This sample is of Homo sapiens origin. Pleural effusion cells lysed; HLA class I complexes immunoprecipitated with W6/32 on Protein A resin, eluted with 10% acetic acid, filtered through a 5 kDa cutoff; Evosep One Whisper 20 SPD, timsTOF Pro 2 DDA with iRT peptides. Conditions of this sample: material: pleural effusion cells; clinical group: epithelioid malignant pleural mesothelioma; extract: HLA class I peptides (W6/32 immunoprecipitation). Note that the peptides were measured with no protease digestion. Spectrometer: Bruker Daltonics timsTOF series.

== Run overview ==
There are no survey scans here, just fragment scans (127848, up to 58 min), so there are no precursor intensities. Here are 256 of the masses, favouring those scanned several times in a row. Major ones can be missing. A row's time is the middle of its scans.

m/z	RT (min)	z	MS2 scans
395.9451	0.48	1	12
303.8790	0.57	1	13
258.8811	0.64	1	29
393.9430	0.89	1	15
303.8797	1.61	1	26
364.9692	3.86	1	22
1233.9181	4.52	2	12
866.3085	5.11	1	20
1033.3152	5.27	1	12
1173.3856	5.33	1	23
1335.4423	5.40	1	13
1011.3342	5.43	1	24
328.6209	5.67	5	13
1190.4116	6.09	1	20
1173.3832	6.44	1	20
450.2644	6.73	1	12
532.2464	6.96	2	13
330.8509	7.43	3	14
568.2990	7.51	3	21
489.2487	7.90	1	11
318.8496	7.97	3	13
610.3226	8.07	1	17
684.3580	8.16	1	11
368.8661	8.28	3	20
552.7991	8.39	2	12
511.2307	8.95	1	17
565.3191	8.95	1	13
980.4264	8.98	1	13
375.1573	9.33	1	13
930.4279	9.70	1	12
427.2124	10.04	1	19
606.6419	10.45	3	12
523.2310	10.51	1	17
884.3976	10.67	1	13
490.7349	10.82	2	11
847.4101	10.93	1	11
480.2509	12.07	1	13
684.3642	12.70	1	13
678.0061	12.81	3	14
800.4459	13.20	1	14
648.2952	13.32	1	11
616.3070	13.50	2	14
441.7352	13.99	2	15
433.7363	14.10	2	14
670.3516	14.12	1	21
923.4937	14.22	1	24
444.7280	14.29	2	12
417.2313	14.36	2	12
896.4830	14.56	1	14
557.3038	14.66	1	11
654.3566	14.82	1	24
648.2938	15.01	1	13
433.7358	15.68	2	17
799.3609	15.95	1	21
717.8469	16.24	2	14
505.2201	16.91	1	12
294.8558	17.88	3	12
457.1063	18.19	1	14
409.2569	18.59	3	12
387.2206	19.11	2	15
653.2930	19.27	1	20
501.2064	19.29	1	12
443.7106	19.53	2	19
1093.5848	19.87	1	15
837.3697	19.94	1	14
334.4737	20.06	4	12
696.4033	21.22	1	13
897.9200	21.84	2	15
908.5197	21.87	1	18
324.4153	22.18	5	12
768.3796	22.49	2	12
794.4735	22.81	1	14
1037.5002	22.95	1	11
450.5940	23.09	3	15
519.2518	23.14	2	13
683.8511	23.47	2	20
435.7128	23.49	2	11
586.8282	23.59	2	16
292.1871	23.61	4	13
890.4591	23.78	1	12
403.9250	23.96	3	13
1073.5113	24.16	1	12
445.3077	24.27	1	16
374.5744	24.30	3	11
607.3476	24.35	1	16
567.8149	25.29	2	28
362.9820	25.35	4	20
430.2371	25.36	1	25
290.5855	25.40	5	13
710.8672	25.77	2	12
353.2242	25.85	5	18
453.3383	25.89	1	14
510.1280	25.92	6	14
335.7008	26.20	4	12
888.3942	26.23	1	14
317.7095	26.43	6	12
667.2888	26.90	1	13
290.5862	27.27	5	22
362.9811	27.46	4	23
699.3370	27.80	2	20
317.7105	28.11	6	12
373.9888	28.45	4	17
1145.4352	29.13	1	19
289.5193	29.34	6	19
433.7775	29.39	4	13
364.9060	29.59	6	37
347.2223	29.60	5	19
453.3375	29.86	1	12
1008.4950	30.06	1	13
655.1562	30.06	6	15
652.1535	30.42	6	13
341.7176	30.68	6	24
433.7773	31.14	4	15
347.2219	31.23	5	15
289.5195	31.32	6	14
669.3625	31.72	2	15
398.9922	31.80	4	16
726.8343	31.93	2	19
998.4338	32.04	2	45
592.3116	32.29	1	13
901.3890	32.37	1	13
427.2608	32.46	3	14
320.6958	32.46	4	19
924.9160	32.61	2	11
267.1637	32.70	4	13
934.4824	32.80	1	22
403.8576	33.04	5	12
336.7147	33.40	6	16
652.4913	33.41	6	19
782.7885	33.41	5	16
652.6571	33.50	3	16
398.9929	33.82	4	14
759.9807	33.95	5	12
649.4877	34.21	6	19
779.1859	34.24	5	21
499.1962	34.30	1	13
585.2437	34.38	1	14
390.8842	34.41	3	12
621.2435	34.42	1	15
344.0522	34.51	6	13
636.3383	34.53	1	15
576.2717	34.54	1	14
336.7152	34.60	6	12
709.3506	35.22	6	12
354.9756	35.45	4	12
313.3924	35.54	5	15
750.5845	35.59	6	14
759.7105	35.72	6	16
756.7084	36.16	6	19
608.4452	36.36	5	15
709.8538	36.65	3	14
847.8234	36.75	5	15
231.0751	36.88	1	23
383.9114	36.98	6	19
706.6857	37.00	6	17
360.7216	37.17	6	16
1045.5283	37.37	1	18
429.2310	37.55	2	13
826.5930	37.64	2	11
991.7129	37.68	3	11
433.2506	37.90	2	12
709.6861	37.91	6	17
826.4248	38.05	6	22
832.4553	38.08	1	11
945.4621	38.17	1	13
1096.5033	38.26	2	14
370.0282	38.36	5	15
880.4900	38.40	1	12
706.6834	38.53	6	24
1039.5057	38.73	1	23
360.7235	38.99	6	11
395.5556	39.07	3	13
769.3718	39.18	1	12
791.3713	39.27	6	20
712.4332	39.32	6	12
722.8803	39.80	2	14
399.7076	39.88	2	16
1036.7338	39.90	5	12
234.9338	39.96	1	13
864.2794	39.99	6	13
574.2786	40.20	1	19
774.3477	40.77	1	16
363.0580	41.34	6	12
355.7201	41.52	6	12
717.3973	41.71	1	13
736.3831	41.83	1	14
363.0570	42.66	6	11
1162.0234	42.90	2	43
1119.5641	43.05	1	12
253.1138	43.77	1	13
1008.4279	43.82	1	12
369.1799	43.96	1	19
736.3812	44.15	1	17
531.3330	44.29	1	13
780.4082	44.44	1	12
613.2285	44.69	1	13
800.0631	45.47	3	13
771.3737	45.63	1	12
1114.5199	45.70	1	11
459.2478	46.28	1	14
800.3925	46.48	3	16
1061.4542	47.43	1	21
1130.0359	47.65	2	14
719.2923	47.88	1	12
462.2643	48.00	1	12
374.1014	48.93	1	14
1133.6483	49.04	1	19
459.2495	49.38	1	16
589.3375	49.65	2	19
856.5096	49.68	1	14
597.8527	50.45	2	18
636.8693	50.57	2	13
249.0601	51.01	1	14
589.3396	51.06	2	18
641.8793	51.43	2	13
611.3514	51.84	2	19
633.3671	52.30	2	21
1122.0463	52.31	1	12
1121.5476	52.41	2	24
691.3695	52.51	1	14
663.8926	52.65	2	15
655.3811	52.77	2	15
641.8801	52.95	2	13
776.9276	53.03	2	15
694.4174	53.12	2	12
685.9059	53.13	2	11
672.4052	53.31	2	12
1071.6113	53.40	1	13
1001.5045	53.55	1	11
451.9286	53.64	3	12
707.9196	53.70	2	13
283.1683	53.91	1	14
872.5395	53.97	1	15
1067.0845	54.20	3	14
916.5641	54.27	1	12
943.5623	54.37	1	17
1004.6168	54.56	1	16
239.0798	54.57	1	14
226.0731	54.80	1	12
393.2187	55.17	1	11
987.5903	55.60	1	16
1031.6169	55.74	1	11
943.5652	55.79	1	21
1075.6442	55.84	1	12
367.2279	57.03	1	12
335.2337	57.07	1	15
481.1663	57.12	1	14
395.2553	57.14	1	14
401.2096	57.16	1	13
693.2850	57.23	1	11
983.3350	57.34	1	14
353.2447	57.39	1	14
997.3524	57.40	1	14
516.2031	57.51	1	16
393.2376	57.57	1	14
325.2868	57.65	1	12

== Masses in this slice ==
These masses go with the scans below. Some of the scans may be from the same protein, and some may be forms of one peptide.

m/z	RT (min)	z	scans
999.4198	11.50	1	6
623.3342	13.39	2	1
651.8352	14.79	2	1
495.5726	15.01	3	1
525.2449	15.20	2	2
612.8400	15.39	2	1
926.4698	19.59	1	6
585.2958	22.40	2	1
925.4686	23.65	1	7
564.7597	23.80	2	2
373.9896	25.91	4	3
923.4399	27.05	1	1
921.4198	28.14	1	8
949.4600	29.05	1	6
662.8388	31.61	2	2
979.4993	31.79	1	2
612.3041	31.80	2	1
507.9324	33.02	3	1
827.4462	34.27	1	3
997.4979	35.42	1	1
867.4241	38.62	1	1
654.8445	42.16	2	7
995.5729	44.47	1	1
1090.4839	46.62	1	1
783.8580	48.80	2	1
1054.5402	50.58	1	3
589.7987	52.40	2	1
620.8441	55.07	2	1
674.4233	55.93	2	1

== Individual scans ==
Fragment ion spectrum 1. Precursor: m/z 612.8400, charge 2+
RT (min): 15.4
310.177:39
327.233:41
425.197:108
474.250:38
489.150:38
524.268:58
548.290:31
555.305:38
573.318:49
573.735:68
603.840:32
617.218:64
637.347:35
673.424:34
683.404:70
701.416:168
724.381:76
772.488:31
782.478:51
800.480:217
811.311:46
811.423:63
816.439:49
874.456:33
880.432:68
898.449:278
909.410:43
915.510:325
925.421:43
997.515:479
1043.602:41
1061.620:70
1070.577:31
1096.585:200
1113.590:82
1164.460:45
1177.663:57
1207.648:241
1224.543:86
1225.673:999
Fragment annotation: y2 +KY 310.177, y3 +D 425.197, y4 +V 524.268, y5 +I 637.347, y6 +S 724.381, y7 +S 811.423, y8 +S 898.449, y9 +V 997.515, y10 +V 1096.585, b3 +KVV 327.233, b7 701.416, b8 +V 800.480, b9 +D 915.510, b10 +K 1043.602, y8-H2O 880.432, b7-H2O 683.404, b8-H2O 782.478, a7 673.424, a8 772.488, p-H2O(2+) 603.840
Best match: KVVSSSIVDKY
Reliability: 0.99
Protein: 26S proteasome regulatory subunit 10B (PSMC6, P62333)

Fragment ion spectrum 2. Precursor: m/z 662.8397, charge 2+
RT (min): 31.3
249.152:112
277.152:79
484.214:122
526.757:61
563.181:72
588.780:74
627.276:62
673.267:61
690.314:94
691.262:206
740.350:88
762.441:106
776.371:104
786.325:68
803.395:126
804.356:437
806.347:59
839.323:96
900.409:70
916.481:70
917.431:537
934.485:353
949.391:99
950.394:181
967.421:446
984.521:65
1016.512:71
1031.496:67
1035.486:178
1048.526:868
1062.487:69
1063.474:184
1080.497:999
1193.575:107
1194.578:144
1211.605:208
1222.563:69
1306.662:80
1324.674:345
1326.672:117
Fragment annotation: y6 762.441, y8 +GD 934.485, y9 +N 1048.526, y10 +Y 1211.605, b2 +IY 277.152, b7 839.323, b8 +K 967.421, b8(2+) 484.214, b9 +I 1080.497, b10 +L 1193.575, y8-H2O 916.481, y9-CH4SO 984.521, y9-NH3 1031.496, y10-NH3 1194.578, b8-H2O 949.391, b8-NH3 950.394, b9-CH4SO 1016.512, b9-H2O 1062.487, b9-NH3 1063.474, b10-NH3(2+) 588.780, a2 249.152, p 1324.674
Best match: IYNGDM[+15.9949]EKILL
Reliability: 0.99
Protein: BCL2/adenovirus E1B 19 kDa protein-interacting protein 3 (BNIP3, Q12983)

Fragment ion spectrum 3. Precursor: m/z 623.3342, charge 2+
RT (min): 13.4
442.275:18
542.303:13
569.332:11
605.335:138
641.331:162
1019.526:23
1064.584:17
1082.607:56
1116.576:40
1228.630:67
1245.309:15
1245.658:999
Fragment annotation: y5 605.335, b6 641.331, b10 1064.584, p 1245.658
Best match: RIQAGDPVARY
Reliability: 0.60
Protein: DNA-directed RNA polymerases I, II, and III subunit RPABC1 (POLR2E, P19388), if the peptide is right

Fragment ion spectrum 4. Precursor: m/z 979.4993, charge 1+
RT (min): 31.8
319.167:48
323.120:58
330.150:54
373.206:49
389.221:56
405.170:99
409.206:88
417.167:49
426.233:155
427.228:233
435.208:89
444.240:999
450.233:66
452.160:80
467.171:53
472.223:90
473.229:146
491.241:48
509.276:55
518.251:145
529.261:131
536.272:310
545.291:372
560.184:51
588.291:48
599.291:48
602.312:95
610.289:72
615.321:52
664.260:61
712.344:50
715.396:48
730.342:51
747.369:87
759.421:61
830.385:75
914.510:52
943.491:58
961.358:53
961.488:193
Fragment annotation: y4 444.240, y5 +T 545.291, y7 +TI 759.421, b4 435.208, b5 +T 536.272, b7 +PN 747.369, y4-H2O 426.233, y4-NH3 427.228, b5-H2O 518.251, b6-H2O 615.321, b7-NH3 730.342, b8-H2O 830.385, p-H2O 961.488
Best match: GYTITPNTL
Reliability: 0.98
Protein: Proprotein convertase subtilisin/kexin type 7 (PCSK7, Q16549)

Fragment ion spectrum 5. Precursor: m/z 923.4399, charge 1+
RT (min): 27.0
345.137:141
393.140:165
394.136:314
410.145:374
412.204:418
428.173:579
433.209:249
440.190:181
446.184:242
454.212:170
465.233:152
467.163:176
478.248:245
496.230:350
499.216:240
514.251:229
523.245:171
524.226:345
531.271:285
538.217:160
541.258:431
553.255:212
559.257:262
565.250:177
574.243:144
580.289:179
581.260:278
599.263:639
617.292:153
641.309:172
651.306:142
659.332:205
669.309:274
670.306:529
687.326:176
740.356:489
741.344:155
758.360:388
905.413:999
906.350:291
Fragment annotation: b3 +QES 345.137, b4 +T 446.184, b7 +IGA 687.326, b8 +A 758.360, b4-H2O 428.173, b5-H2O 541.258, b6-NH3 599.263, b7-H2O 669.309, b7-NH3 670.306, b8-H2O 740.356, b8-NH3 741.344, a7 659.332
Best match: QESTIGAAF
Reliability: 0.99
Protein: Ras-related protein Rab-5C (RAB5C, P51148) (or a close relative)

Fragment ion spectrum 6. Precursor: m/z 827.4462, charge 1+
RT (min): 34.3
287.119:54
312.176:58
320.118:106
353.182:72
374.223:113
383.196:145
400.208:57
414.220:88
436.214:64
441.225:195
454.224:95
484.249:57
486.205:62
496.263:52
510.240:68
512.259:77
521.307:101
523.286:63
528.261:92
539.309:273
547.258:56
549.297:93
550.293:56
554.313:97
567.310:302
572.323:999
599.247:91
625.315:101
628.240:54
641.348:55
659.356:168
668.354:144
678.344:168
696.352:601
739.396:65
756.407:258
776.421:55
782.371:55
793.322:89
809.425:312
Fragment annotation: y3 +LEL 374.223, y5 +PT 572.323, y6 +S 659.356, y7 +P 756.407, b4 353.182, b5 +T 454.224, b6 +L 567.310, b7 +E 696.352, y5-H2O 554.313, y6-H2O 641.348, b5-H2O 436.214, b6-H2O 549.297, b7-H2O 678.344, a6 539.309, a7 668.354, p-H2O 809.425, int PTLE 441.225, int PSPTLE 625.315, b6-H2O iso1 550.293
Best match: APSPTLEL
Reliability: 0.99
Protein: BTB/POZ domain-containing protein KCTD12 (KCTD12, Q96CX2)

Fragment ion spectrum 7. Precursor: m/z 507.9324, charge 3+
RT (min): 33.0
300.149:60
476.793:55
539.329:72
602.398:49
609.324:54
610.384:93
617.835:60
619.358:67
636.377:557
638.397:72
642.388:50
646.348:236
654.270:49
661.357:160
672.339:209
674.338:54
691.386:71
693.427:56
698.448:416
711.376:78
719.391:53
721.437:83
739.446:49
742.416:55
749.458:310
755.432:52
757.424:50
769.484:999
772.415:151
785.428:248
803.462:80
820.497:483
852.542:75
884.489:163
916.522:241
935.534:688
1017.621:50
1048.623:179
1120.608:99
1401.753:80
Fragment annotation: y5 636.377, y6 +L 749.458, y7 +A 820.497, y8 +D 935.534, y9 +L 1048.623, y11(2+) +DA 617.835, y12(2+) +G 646.348, y5-NH3 619.358, y7-NH3 803.462, y11-NH3(2+) 609.324, int DAL 300.149
Best match: TEGDALDALGLKRY
Reliability: 0.99
Protein: DNA-directed RNA polymerases I, II, and III subunit RPABC5 (POLR2L, P62875)
Probably mixed in: VM[+15.9949]APRTVLL (2+), giving b6 672.339, y6 698.448, y7 769.484, b8 884.489, y8 916.522

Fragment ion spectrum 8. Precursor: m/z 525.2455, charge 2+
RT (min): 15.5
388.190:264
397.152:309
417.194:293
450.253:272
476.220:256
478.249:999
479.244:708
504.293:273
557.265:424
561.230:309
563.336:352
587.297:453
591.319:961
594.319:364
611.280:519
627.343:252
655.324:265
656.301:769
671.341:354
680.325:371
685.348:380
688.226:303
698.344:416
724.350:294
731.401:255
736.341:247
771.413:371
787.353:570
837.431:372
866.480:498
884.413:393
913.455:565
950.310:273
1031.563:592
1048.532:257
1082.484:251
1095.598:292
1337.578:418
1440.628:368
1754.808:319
Fragment annotation: no assignments
Best match: not identified

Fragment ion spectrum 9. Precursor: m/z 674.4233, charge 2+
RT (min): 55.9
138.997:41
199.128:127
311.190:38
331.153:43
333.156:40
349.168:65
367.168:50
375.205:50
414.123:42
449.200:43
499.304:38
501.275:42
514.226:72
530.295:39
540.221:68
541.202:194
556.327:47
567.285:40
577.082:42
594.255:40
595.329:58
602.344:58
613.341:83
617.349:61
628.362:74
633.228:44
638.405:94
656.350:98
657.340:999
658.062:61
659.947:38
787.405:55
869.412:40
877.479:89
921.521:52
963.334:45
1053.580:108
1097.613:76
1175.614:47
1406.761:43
Fragment annotation: no assignments
Best match: no confident match

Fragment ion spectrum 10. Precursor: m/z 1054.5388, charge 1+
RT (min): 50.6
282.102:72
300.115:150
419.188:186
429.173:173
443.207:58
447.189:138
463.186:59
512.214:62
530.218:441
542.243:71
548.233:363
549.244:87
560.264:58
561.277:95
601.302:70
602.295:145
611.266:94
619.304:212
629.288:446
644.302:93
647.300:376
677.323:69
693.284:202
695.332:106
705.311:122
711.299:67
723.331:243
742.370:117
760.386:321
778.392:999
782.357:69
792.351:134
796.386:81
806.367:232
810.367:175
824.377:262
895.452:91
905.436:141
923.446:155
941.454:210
Fragment annotation: y7 778.392, y8 +Y 941.454, b6 723.331, b7 +T 824.377, b8 +V 923.446, y7-H2O 760.386, b7-H2O 806.367, b8-H2O 905.436, a6 695.332, a7 796.386, a8 895.452, int PDS-H2O 282.102, int PDS 300.115, int PDSF 447.189, int YPDS 463.186, int PDSFT 548.233, int PDSFTV 647.300, int PDSFT iso1 549.244
Best match: IYPDSFTVL
Reliability: 0.99
Protein: RWD domain-containing protein 1 (RWDD1, Q9H446)

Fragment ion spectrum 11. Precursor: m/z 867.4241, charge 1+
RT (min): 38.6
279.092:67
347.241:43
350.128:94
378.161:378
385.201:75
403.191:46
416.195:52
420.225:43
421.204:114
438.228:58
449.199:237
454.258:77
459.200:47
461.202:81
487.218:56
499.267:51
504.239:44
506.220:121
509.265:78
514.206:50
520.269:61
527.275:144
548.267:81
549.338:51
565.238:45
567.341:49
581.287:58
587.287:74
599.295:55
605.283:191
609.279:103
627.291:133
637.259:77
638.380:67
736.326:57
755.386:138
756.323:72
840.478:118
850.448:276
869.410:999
Fragment annotation: b3 +VYD 378.161, b4 +A 449.199, b5 +V 548.267, b6 +G 605.283, b7 +M 736.326, a4 421.204, a5 520.269, int YDA 350.128
Best match: VYDAVGML
Reliability: 0.99
Protein: Neurolysin, mitochondrial (NLN, Q9BYT8)

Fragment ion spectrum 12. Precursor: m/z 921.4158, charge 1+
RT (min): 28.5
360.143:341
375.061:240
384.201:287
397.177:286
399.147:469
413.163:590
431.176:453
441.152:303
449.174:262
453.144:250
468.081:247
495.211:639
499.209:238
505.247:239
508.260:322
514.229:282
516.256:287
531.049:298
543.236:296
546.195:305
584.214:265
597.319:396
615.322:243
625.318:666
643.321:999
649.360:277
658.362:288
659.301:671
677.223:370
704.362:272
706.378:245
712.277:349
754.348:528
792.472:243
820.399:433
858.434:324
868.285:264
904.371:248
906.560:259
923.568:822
Fragment annotation: y7 820.399, b3 +TEE 360.143, b4 +A 431.176, b5 +D 546.195, b6 +M 677.223, b4-H2O 413.163, p-NH3 904.371
Best match: TEEADMIL
Reliability: 0.90
Protein: High affinity choline transporter 1 (SLC5A7, Q9GZV3)

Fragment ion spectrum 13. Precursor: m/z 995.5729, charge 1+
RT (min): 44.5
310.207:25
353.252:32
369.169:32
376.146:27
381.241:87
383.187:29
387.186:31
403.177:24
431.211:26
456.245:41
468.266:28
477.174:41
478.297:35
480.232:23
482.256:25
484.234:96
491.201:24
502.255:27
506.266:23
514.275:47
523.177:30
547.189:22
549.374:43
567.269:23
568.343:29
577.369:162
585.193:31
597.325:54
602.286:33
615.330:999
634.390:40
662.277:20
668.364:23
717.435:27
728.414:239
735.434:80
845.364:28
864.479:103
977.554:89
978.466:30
Fragment annotation: y6 615.330, y7 +L 728.414, b4 381.241, b5 +P 478.297, b6 +V 577.369, b7 +G 634.390, b8 +T 735.434, b9 +E 864.479, y6-H2O 597.325, b8-H2O 717.435, a4 353.252, a6 549.374, p-H2O 977.554, int PVL 310.207, int VGTE 387.186, int PVGTE 484.234
Best match: APVLPVGTEL
Reliability: 0.99
Protein: Serine/threonine-protein kinase WNK1 (WNK1, Q9H4A3)

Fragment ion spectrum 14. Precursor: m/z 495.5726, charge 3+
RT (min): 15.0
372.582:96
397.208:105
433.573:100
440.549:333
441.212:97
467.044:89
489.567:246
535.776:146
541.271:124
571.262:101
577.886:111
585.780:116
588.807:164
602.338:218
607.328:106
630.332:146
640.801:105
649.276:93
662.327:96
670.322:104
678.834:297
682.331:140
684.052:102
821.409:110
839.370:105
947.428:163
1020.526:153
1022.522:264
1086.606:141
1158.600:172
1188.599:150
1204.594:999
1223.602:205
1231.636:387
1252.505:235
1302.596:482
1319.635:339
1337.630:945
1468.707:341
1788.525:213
Fragment annotation: y10(2+) 678.834, b6 821.409, b9 +VFH 1204.594, b10 +D 1319.635, y10-NH3(2+) 670.322, b10-NH3 1302.596, p-H2O(3+) 489.567
Best match: QEHRNRVFHDF
Reliability: 0.90
Protein: Probable ATP-dependent RNA helicase DDX6 (DDX6, P26196)

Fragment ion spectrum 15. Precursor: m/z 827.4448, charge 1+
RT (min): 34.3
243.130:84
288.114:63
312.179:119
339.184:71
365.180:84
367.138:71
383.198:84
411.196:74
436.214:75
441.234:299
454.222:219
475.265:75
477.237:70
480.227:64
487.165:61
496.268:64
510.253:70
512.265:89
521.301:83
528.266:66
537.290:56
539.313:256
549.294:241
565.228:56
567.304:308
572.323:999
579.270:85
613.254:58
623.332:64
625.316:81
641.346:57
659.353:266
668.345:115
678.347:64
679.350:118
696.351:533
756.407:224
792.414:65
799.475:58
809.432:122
Same precursor as scan 6 and at about the same time. Shared peaks include that scan's b5, b6, b7, y5, y6 and y7.
Fragment annotation: y4 475.265, y5 +P 572.323, y6 +S 659.353, y7 +P 756.407, b5 454.222, b6 +L 567.304, b7 +E 696.351, y2-H2O 243.130, y6-H2O 641.346, b5-H2O 436.214, b6-H2O 549.294, b7-H2O 678.347, a6 539.313, a7 668.345, p-H2O 809.432, int PTLE 441.234, int PSPTL 496.268, int PSPTLE 625.316
Best match: APSPTLEL
Reliability: 0.99
Protein: BTB/POZ domain-containing protein KCTD12 (KCTD12, Q96CX2)

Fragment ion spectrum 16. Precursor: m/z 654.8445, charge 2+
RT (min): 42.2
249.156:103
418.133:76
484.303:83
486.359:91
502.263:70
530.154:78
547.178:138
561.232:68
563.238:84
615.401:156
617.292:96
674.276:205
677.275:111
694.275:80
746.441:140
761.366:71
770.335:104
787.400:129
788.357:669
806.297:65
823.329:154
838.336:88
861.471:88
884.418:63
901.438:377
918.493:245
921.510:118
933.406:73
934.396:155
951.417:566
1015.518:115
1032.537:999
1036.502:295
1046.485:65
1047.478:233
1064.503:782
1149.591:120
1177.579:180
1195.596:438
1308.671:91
Against scan 2, the neutral mass is about 15.99 Da lighter. Shifted by that mass: that scan's b7 to 823.329, b8 to 951.417, b9 to 1064.503, b10 to 1177.579, y6 to 746.441.
Fragment annotation: y4 486.359, y5 +E 615.401, y6 +M 746.441, y7 +D 861.471, y8 +G 918.493, y9 +N 1032.537, y10 +Y 1195.596, b5 563.238, b6 +M 694.275, b7 +E 823.329, b8 +K 951.417, b9 +I 1064.503, b10 +L 1177.579, y9-NH3 1015.518, b7-NH3 806.297, b8-H2O 933.406, b8-NH3 934.396, b9-H2O 1046.485, b9-NH3 1047.478, a2 249.156, a9 1036.502, a10 1149.591, p 1308.671, int NGDM 418.133, int EKIL 484.303, int MEKI 502.263
Best match: IYNGDMEKILL
Reliability: 0.99
Protein: BCL2/adenovirus E1B 19 kDa protein-interacting protein 3 (BNIP3, Q12983)

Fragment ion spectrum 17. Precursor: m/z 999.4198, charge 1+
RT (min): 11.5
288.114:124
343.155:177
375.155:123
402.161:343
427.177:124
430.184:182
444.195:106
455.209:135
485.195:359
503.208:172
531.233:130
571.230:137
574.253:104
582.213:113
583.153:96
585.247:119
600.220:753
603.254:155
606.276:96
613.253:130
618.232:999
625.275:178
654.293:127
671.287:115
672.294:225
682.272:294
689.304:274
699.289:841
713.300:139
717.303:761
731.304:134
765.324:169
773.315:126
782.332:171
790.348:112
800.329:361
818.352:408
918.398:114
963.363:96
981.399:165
Fragment annotation: y5 625.275, b3 +SEA 288.114, b4 +S 375.155, b5 +Q 503.208, b6 +D 618.232, b7 +V 717.303, b8 +T 818.352, y7-H2O 765.324, b5-H2O 485.195, b6-H2O 600.220, b7-H2O 699.289, b8-H2O 800.329, a7 689.304, a8 790.348, p-H2O 981.399, int QDV 343.155, int ASQD 402.161
Best match: SEASQDVTY
Reliability: 0.99
Protein: Leukocyte immunoglobulin-like receptor subfamily B member 3 (LILRB3, O75022)

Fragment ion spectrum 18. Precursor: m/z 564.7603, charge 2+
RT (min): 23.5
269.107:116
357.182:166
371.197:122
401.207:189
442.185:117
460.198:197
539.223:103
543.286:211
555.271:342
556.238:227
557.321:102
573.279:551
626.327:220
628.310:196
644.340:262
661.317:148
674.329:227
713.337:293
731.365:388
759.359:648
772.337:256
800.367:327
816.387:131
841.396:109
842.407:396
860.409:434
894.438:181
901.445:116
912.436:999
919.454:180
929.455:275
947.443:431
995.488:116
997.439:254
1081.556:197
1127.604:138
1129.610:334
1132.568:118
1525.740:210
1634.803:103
Fragment annotation: y2 +SY 269.107, y4 +WT 556.238, y7 +DKI 912.436, b4 460.198, b5 +I 573.279, b6 +W 759.359, b7 +T 860.409, b8 +S 947.443, y7-H2O 894.438, b4-H2O 442.185, b5-H2O 555.271, b7-H2O 842.407, a6 731.365, a8 919.454, int DKIW 543.286
Best match: SEDKIWTSY
Reliability: 0.99
Protein: BTB/POZ domain-containing protein KCTD12 (KCTD12, Q96CX2)

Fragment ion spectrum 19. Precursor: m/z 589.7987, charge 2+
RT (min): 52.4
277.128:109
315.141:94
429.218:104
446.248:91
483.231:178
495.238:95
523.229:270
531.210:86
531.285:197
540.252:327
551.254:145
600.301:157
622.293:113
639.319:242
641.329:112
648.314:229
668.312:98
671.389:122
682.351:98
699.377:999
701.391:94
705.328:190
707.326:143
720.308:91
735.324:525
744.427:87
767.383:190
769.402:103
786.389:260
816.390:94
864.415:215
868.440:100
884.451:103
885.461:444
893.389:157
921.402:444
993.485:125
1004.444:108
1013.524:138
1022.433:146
Fragment annotation: y4 551.254, y5 +P 648.314, y6 +G 705.328, b5 531.285, b7 +PA 699.377, b8 +W 885.461, b9 +Q 1013.524, y2-NH3 277.128, y7-NH3 816.390, b7-NH3 682.351, b8-NH3 868.440, a7 671.389, int PAWQ 483.231
Best match: VFVQGPAWQF
Reliability: 0.99
Protein: Parafibromin (CDC73, Q6P1J9)

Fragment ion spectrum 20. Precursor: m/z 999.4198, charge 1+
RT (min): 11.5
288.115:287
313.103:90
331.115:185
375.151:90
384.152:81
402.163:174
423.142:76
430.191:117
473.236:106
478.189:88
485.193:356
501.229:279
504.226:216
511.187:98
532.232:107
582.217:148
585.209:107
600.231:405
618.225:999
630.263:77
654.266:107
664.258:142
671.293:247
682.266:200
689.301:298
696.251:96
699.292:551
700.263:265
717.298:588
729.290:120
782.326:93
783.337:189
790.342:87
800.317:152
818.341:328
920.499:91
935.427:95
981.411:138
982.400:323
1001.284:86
Same precursor as scan 17 and at about the same time. The peaks in common include that scan's b3, b4, b6, b7 and b8.
Fragment annotation: y7 783.337, b3 +SEA 288.115, b4 +S 375.151, b6 +QD 618.225, b7 +V 717.298, b8 +T 818.341, b5-H2O 485.193, b6-H2O 600.231, b7-H2O 699.292, b7-NH3 700.263, b8-H2O 800.317, a7 689.301, a8 790.342, p-H2O 981.411, p-NH3 982.400, int SQD 331.115, int ASQD 402.163, int SQDV 430.191
Best match: SEASQDVTY
Reliability: 0.99
Protein: Leukocyte immunoglobulin-like receptor subfamily B member 3 (LILRB3, O75022)

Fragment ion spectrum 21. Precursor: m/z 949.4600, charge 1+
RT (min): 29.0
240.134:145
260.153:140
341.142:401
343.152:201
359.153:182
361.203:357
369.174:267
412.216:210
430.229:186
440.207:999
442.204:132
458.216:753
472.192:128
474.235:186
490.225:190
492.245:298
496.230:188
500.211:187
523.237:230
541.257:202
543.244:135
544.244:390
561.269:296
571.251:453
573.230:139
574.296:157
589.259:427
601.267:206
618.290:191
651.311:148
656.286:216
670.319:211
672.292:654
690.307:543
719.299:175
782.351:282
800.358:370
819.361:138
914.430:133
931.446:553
Fragment annotation: y2 +QL 260.153, y3 +T 361.203, y4 +M 492.245, b4 359.153, b5 +V 458.216, b6 +M 589.259, b7 +T 690.307, y4-H2O 474.235, b4-H2O 341.142, b5-H2O 440.207, b6-H2O 571.251, b7-H2O 672.292, b8-H2O 800.358, a5 430.229, a6 561.269, p-H2O 931.446
Best match: AEASVMTQL
Reliability: 0.99
Protein: Tyrosine-protein kinase CSK (CSK, P41240)

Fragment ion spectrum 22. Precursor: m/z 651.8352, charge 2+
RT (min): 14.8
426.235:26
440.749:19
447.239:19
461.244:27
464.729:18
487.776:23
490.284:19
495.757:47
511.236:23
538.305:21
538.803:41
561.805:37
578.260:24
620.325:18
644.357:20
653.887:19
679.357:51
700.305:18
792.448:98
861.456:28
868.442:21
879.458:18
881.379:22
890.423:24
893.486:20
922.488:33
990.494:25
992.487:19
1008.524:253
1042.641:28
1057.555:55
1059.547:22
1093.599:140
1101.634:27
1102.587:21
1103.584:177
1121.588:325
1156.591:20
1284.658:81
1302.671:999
Fragment annotation: y4 511.236, y7 +HEI 890.423, b5 679.357, b6 +I 792.448, b7(2+) +E 461.244, b8 +S 1008.524, b9 +L 1121.588, b8-H2O 990.494, b8-H2O(2+) 495.757, b9-H2O 1103.584, a9 1093.599, p 1302.671
Best match: RQKHEIESLY
Reliability: 0.99
Protein: Serine/threonine-protein kinase WNK1 (WNK1, Q9H4A3)

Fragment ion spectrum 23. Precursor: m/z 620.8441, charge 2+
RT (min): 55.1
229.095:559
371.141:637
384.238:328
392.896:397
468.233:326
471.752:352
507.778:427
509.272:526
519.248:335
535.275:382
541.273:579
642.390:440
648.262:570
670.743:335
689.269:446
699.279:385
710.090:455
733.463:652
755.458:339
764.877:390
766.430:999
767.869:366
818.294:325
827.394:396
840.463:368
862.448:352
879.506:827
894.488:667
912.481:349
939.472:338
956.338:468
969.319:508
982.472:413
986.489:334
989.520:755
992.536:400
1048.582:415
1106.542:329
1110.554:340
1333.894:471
Fragment annotation: no assignments
Best match: unassigned

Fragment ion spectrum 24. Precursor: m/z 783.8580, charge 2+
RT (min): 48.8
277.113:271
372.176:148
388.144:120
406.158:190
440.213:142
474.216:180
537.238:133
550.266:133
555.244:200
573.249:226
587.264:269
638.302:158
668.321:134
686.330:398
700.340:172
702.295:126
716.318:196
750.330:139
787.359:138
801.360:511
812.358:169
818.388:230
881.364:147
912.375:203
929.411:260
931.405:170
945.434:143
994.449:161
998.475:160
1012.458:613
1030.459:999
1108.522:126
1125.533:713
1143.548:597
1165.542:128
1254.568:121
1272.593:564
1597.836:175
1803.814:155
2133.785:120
Fragment annotation: y4 537.238, y5 +T 638.302, y7 +DQ 881.364, y8 +L 994.449, b5 573.249, b6 +L 686.330, b7 +D 801.360, b8 +Q 929.411, b9 +T 1030.459, b10 +L 1143.548, b11 +E 1272.593, y2-H2O 277.113, y3-H2O 406.158, b5-H2O 555.244, b6-H2O 668.321, b8-NH3 912.375, b9-H2O 1012.458, b10-H2O 1125.533, b11-H2O 1254.568, int LEE 372.176
Best match: VTQDELDQTLEEF
Reliability: 0.99
Protein: DNA-directed RNA polymerases I, II, and III subunit RPABC1 (POLR2E, P19388)

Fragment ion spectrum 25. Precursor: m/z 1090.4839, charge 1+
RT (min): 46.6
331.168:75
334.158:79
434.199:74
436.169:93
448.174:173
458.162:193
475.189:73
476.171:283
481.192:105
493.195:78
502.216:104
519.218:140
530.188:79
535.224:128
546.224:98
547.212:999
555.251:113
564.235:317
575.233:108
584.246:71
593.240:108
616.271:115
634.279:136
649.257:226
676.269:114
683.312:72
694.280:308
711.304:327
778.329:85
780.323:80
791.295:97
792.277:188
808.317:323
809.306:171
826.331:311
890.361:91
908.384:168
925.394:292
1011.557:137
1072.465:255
Fragment annotation: b4 493.195, b5 +A 564.235, b6 +F 711.304, b7 +D 826.331, b8 +V 925.394, b4-H2O 475.189, b4-NH3 476.171, b5-H2O 546.224, b5-NH3 547.212, b6-NH3 694.280, b7-H2O 808.317, b7-NH3 809.306, b8-NH3 908.384, a6 683.312, p-H2O 1072.465, int NAFD 448.174
Best match: QYSNAFDVF
Reliability: 0.99
Protein: Protein Tob1 (TOB1, P50616)

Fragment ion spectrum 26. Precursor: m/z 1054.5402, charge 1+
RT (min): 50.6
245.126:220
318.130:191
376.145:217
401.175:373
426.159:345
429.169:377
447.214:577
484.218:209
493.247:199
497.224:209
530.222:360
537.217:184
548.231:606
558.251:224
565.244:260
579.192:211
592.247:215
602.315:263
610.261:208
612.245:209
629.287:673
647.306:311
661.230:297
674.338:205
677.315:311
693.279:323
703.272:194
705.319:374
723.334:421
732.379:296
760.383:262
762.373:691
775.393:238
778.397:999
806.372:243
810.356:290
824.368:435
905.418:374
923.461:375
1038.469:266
Same precursor as scan 10 and at about the same time. Shared peaks include that scan's b6, b7, b8 and y7.
Fragment annotation: y7 778.397, b6 723.334, b7 +T 824.368, b8 +V 923.461, y7-H2O 760.383, b5-H2O 558.251, b6-H2O 705.319, b7-H2O 806.372, b8-H2O 905.418, int YPD 376.145, int PDSFT 548.231, int PDSFTV 647.306
Best match: IYPDSFTVL
Reliability: 0.99
Protein: RWD domain-containing protein 1 (RWDD1, Q9H446)

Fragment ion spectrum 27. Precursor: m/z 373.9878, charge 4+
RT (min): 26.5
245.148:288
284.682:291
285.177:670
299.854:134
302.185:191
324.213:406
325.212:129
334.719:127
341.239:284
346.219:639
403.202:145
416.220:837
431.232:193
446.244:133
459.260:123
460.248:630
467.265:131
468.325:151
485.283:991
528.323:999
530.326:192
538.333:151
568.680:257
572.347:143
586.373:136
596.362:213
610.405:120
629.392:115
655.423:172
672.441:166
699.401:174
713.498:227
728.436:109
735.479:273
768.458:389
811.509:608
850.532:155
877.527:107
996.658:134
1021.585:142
Fragment annotation: no assignments
Best match: no reliable match

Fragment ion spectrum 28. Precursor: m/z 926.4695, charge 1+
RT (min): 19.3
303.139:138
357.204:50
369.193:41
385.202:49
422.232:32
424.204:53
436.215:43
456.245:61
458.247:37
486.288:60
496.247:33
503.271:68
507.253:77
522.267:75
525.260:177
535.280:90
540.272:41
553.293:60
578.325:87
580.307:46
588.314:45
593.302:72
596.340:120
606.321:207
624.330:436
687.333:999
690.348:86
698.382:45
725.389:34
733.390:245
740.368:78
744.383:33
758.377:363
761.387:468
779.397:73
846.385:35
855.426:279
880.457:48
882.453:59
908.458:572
Fragment annotation: y2 +HF 303.139, y6 687.333, y7 +A 758.377, y8 +P 855.426, b5 424.204, b6 +T 525.260, b7 +V 624.330, b8 +H 761.387, y7-H2O 740.368, b6-H2O 507.253, b7-H2O 606.321, a7 596.340, a8 733.390, p-H2O 908.458, int PSTV 385.202, int PSTVH 522.267, int PAPSTV 553.293
Best match: APAPSTVHF
Reliability: 0.99
Protein: Krueppel-like factor 10 (KLF10, Q13118)

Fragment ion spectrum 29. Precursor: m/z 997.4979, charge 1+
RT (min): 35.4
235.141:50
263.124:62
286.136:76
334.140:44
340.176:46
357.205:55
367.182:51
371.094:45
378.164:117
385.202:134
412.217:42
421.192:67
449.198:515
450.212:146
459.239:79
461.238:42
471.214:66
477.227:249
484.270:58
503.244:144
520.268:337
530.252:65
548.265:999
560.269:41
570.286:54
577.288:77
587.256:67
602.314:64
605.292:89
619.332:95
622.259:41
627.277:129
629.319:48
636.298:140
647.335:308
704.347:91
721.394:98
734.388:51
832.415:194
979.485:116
Fragment annotation: y6 636.298, b4 477.227, b5 +A 548.265, b6 +V 647.335, b7 +G 704.347, b8 +Q 832.415, b5-H2O 530.252, b6-H2O 629.319, a2 235.141, a5 520.268, a6 619.332, p-H2O 979.485, int VDA 286.136, int YVD 378.164, int VDAV 385.202, int YVDA 449.198
Best match: VYVDAVGQF
Reliability: 0.99
Protein: Centrosomal protein of 104 kDa (CEP104, O60308)

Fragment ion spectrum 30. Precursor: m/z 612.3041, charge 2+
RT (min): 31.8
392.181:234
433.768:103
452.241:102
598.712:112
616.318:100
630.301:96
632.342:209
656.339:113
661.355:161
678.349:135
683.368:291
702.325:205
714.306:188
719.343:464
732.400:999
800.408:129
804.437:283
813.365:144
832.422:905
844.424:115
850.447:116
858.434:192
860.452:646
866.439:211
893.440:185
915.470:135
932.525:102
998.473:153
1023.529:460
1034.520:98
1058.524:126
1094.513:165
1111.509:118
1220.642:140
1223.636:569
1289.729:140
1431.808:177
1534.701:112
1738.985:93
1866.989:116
Fragment annotation: y3 +PEF 392.181, y5 +RI 661.355, y6 +A 732.400, y7 +Q 860.452, y8 +Y 1023.529, b6 719.343, b7 +I 832.422, b9 +PE 1058.524, b6-NH3 702.325, a7 804.437
Best match: AEYQARIPEF
Reliability: 0.99
Protein: REST corepressor 3 (RCOR3, Q9P2K3)

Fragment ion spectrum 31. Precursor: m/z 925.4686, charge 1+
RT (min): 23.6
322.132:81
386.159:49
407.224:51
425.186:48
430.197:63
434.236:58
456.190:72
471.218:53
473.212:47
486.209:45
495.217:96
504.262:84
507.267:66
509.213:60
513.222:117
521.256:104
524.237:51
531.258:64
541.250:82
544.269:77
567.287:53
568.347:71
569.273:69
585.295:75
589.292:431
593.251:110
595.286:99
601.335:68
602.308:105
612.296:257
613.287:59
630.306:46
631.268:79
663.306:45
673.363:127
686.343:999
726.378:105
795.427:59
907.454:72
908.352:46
Fragment annotation: y6 589.292, y7 +P 686.343, b5 434.236, b8 +PAA 673.363, p-H2O 907.454
Best match: APAPPPAASF
Reliability: 0.99
Protein: Fatty acid 2-hydroxylase (FA2H, Q7L5A8)

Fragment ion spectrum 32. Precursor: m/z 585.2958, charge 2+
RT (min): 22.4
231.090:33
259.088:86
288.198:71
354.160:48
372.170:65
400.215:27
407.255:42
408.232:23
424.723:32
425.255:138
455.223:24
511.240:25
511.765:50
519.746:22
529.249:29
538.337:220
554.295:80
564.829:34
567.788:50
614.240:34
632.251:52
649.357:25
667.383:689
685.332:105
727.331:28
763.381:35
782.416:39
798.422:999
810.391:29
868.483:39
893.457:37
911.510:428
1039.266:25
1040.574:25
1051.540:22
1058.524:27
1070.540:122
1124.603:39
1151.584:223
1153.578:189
Fragment annotation: y2 +RI 288.198, y3 +H 425.255, y4 +I 538.337, y5 +E 667.383, y6 +M 798.422, y7 +I 911.510, b2 +EE 259.088, b3 +I 372.170, b5 +ME 632.251, b8(2+) +IHR 519.746, y3-NH3 408.232, y8-H2O(2+) 511.765, b3-H2O 354.160, b5-H2O 614.240, b6-H2O 727.331, b8-NH3(2+) 511.240, a2 231.090
Best match: EEIMEIHRI
Reliability: 0.99
Protein: Basic helix-loop-helix ARNT-like protein 1 (BMAL1, O00327)

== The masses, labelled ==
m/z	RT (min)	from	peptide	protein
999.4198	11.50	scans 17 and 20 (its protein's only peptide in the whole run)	SEASQDVTY	LILRB3 (rests on one peptide)
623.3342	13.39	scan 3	RIQAGDPVARY (uncertain)	POLR2E, if the peptide is right
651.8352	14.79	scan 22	RQKHEIESLY	WNK1
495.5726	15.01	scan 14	QEHRNRVFHDF	DDX6
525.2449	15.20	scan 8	unlabelled	-
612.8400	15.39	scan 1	KVVSSSIVDKY	PSMC6
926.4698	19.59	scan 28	APAPSTVHF	KLF10
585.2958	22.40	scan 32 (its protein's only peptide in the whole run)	EEIMEIHRI	BMAL1 (rests on one peptide)
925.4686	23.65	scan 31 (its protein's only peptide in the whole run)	APAPPPAASF	FA2H (rests on one peptide)
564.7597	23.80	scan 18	SEDKIWTSY	KCTD12
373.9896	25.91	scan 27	unlabelled	-
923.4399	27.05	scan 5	QESTIGAAF	RAB5C (or a close relative)
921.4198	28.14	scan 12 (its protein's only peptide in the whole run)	TEEADMIL	SLC5A7 (rests on one peptide)
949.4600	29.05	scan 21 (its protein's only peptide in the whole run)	AEASVMTQL	CSK (rests on one peptide)
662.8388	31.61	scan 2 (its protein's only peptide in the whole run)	IYNGDM[+15.9949]EKILL	BNIP3 (rests on one peptide)
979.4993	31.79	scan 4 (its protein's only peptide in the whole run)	GYTITPNTL	PCSK7 (rests on one peptide)
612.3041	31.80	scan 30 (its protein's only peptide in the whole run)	AEYQARIPEF	RCOR3 (rests on one peptide)
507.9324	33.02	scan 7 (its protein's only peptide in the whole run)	TEGDALDALGLKRY	POLR2L (rests on one peptide)
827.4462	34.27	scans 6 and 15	APSPTLEL	KCTD12
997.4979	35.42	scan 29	VYVDAVGQF	CEP104
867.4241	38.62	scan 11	VYDAVGML	NLN
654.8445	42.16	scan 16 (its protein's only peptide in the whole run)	IYNGDMEKILL	BNIP3 (rests on one peptide)
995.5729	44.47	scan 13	APVLPVGTEL	WNK1
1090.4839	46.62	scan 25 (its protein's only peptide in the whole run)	QYSNAFDVF	TOB1 (rests on one peptide)
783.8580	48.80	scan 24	VTQDELDQTLEEF	POLR2E
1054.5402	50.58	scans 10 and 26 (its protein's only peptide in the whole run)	IYPDSFTVL	RWDD1 (rests on one peptide)
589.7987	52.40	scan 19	VFVQGPAWQF	CDC73
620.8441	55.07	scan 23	unlabelled	-
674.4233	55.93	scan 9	unlabelled	-

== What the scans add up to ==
- Scans 6, 15 and 18: 2 peptides of BTB/POZ domain-containing protein KCTD12 (KCTD12, Q96CX2). These scans cover residues 174-181 and 309-317 of its 325 residues.
- Scans 13 and 22: 2 peptides of Serine/threonine-protein kinase WNK1 (WNK1, Q9H4A3). These scans cover residues 1759-1768 and 2093-2102 of its 2382 residues.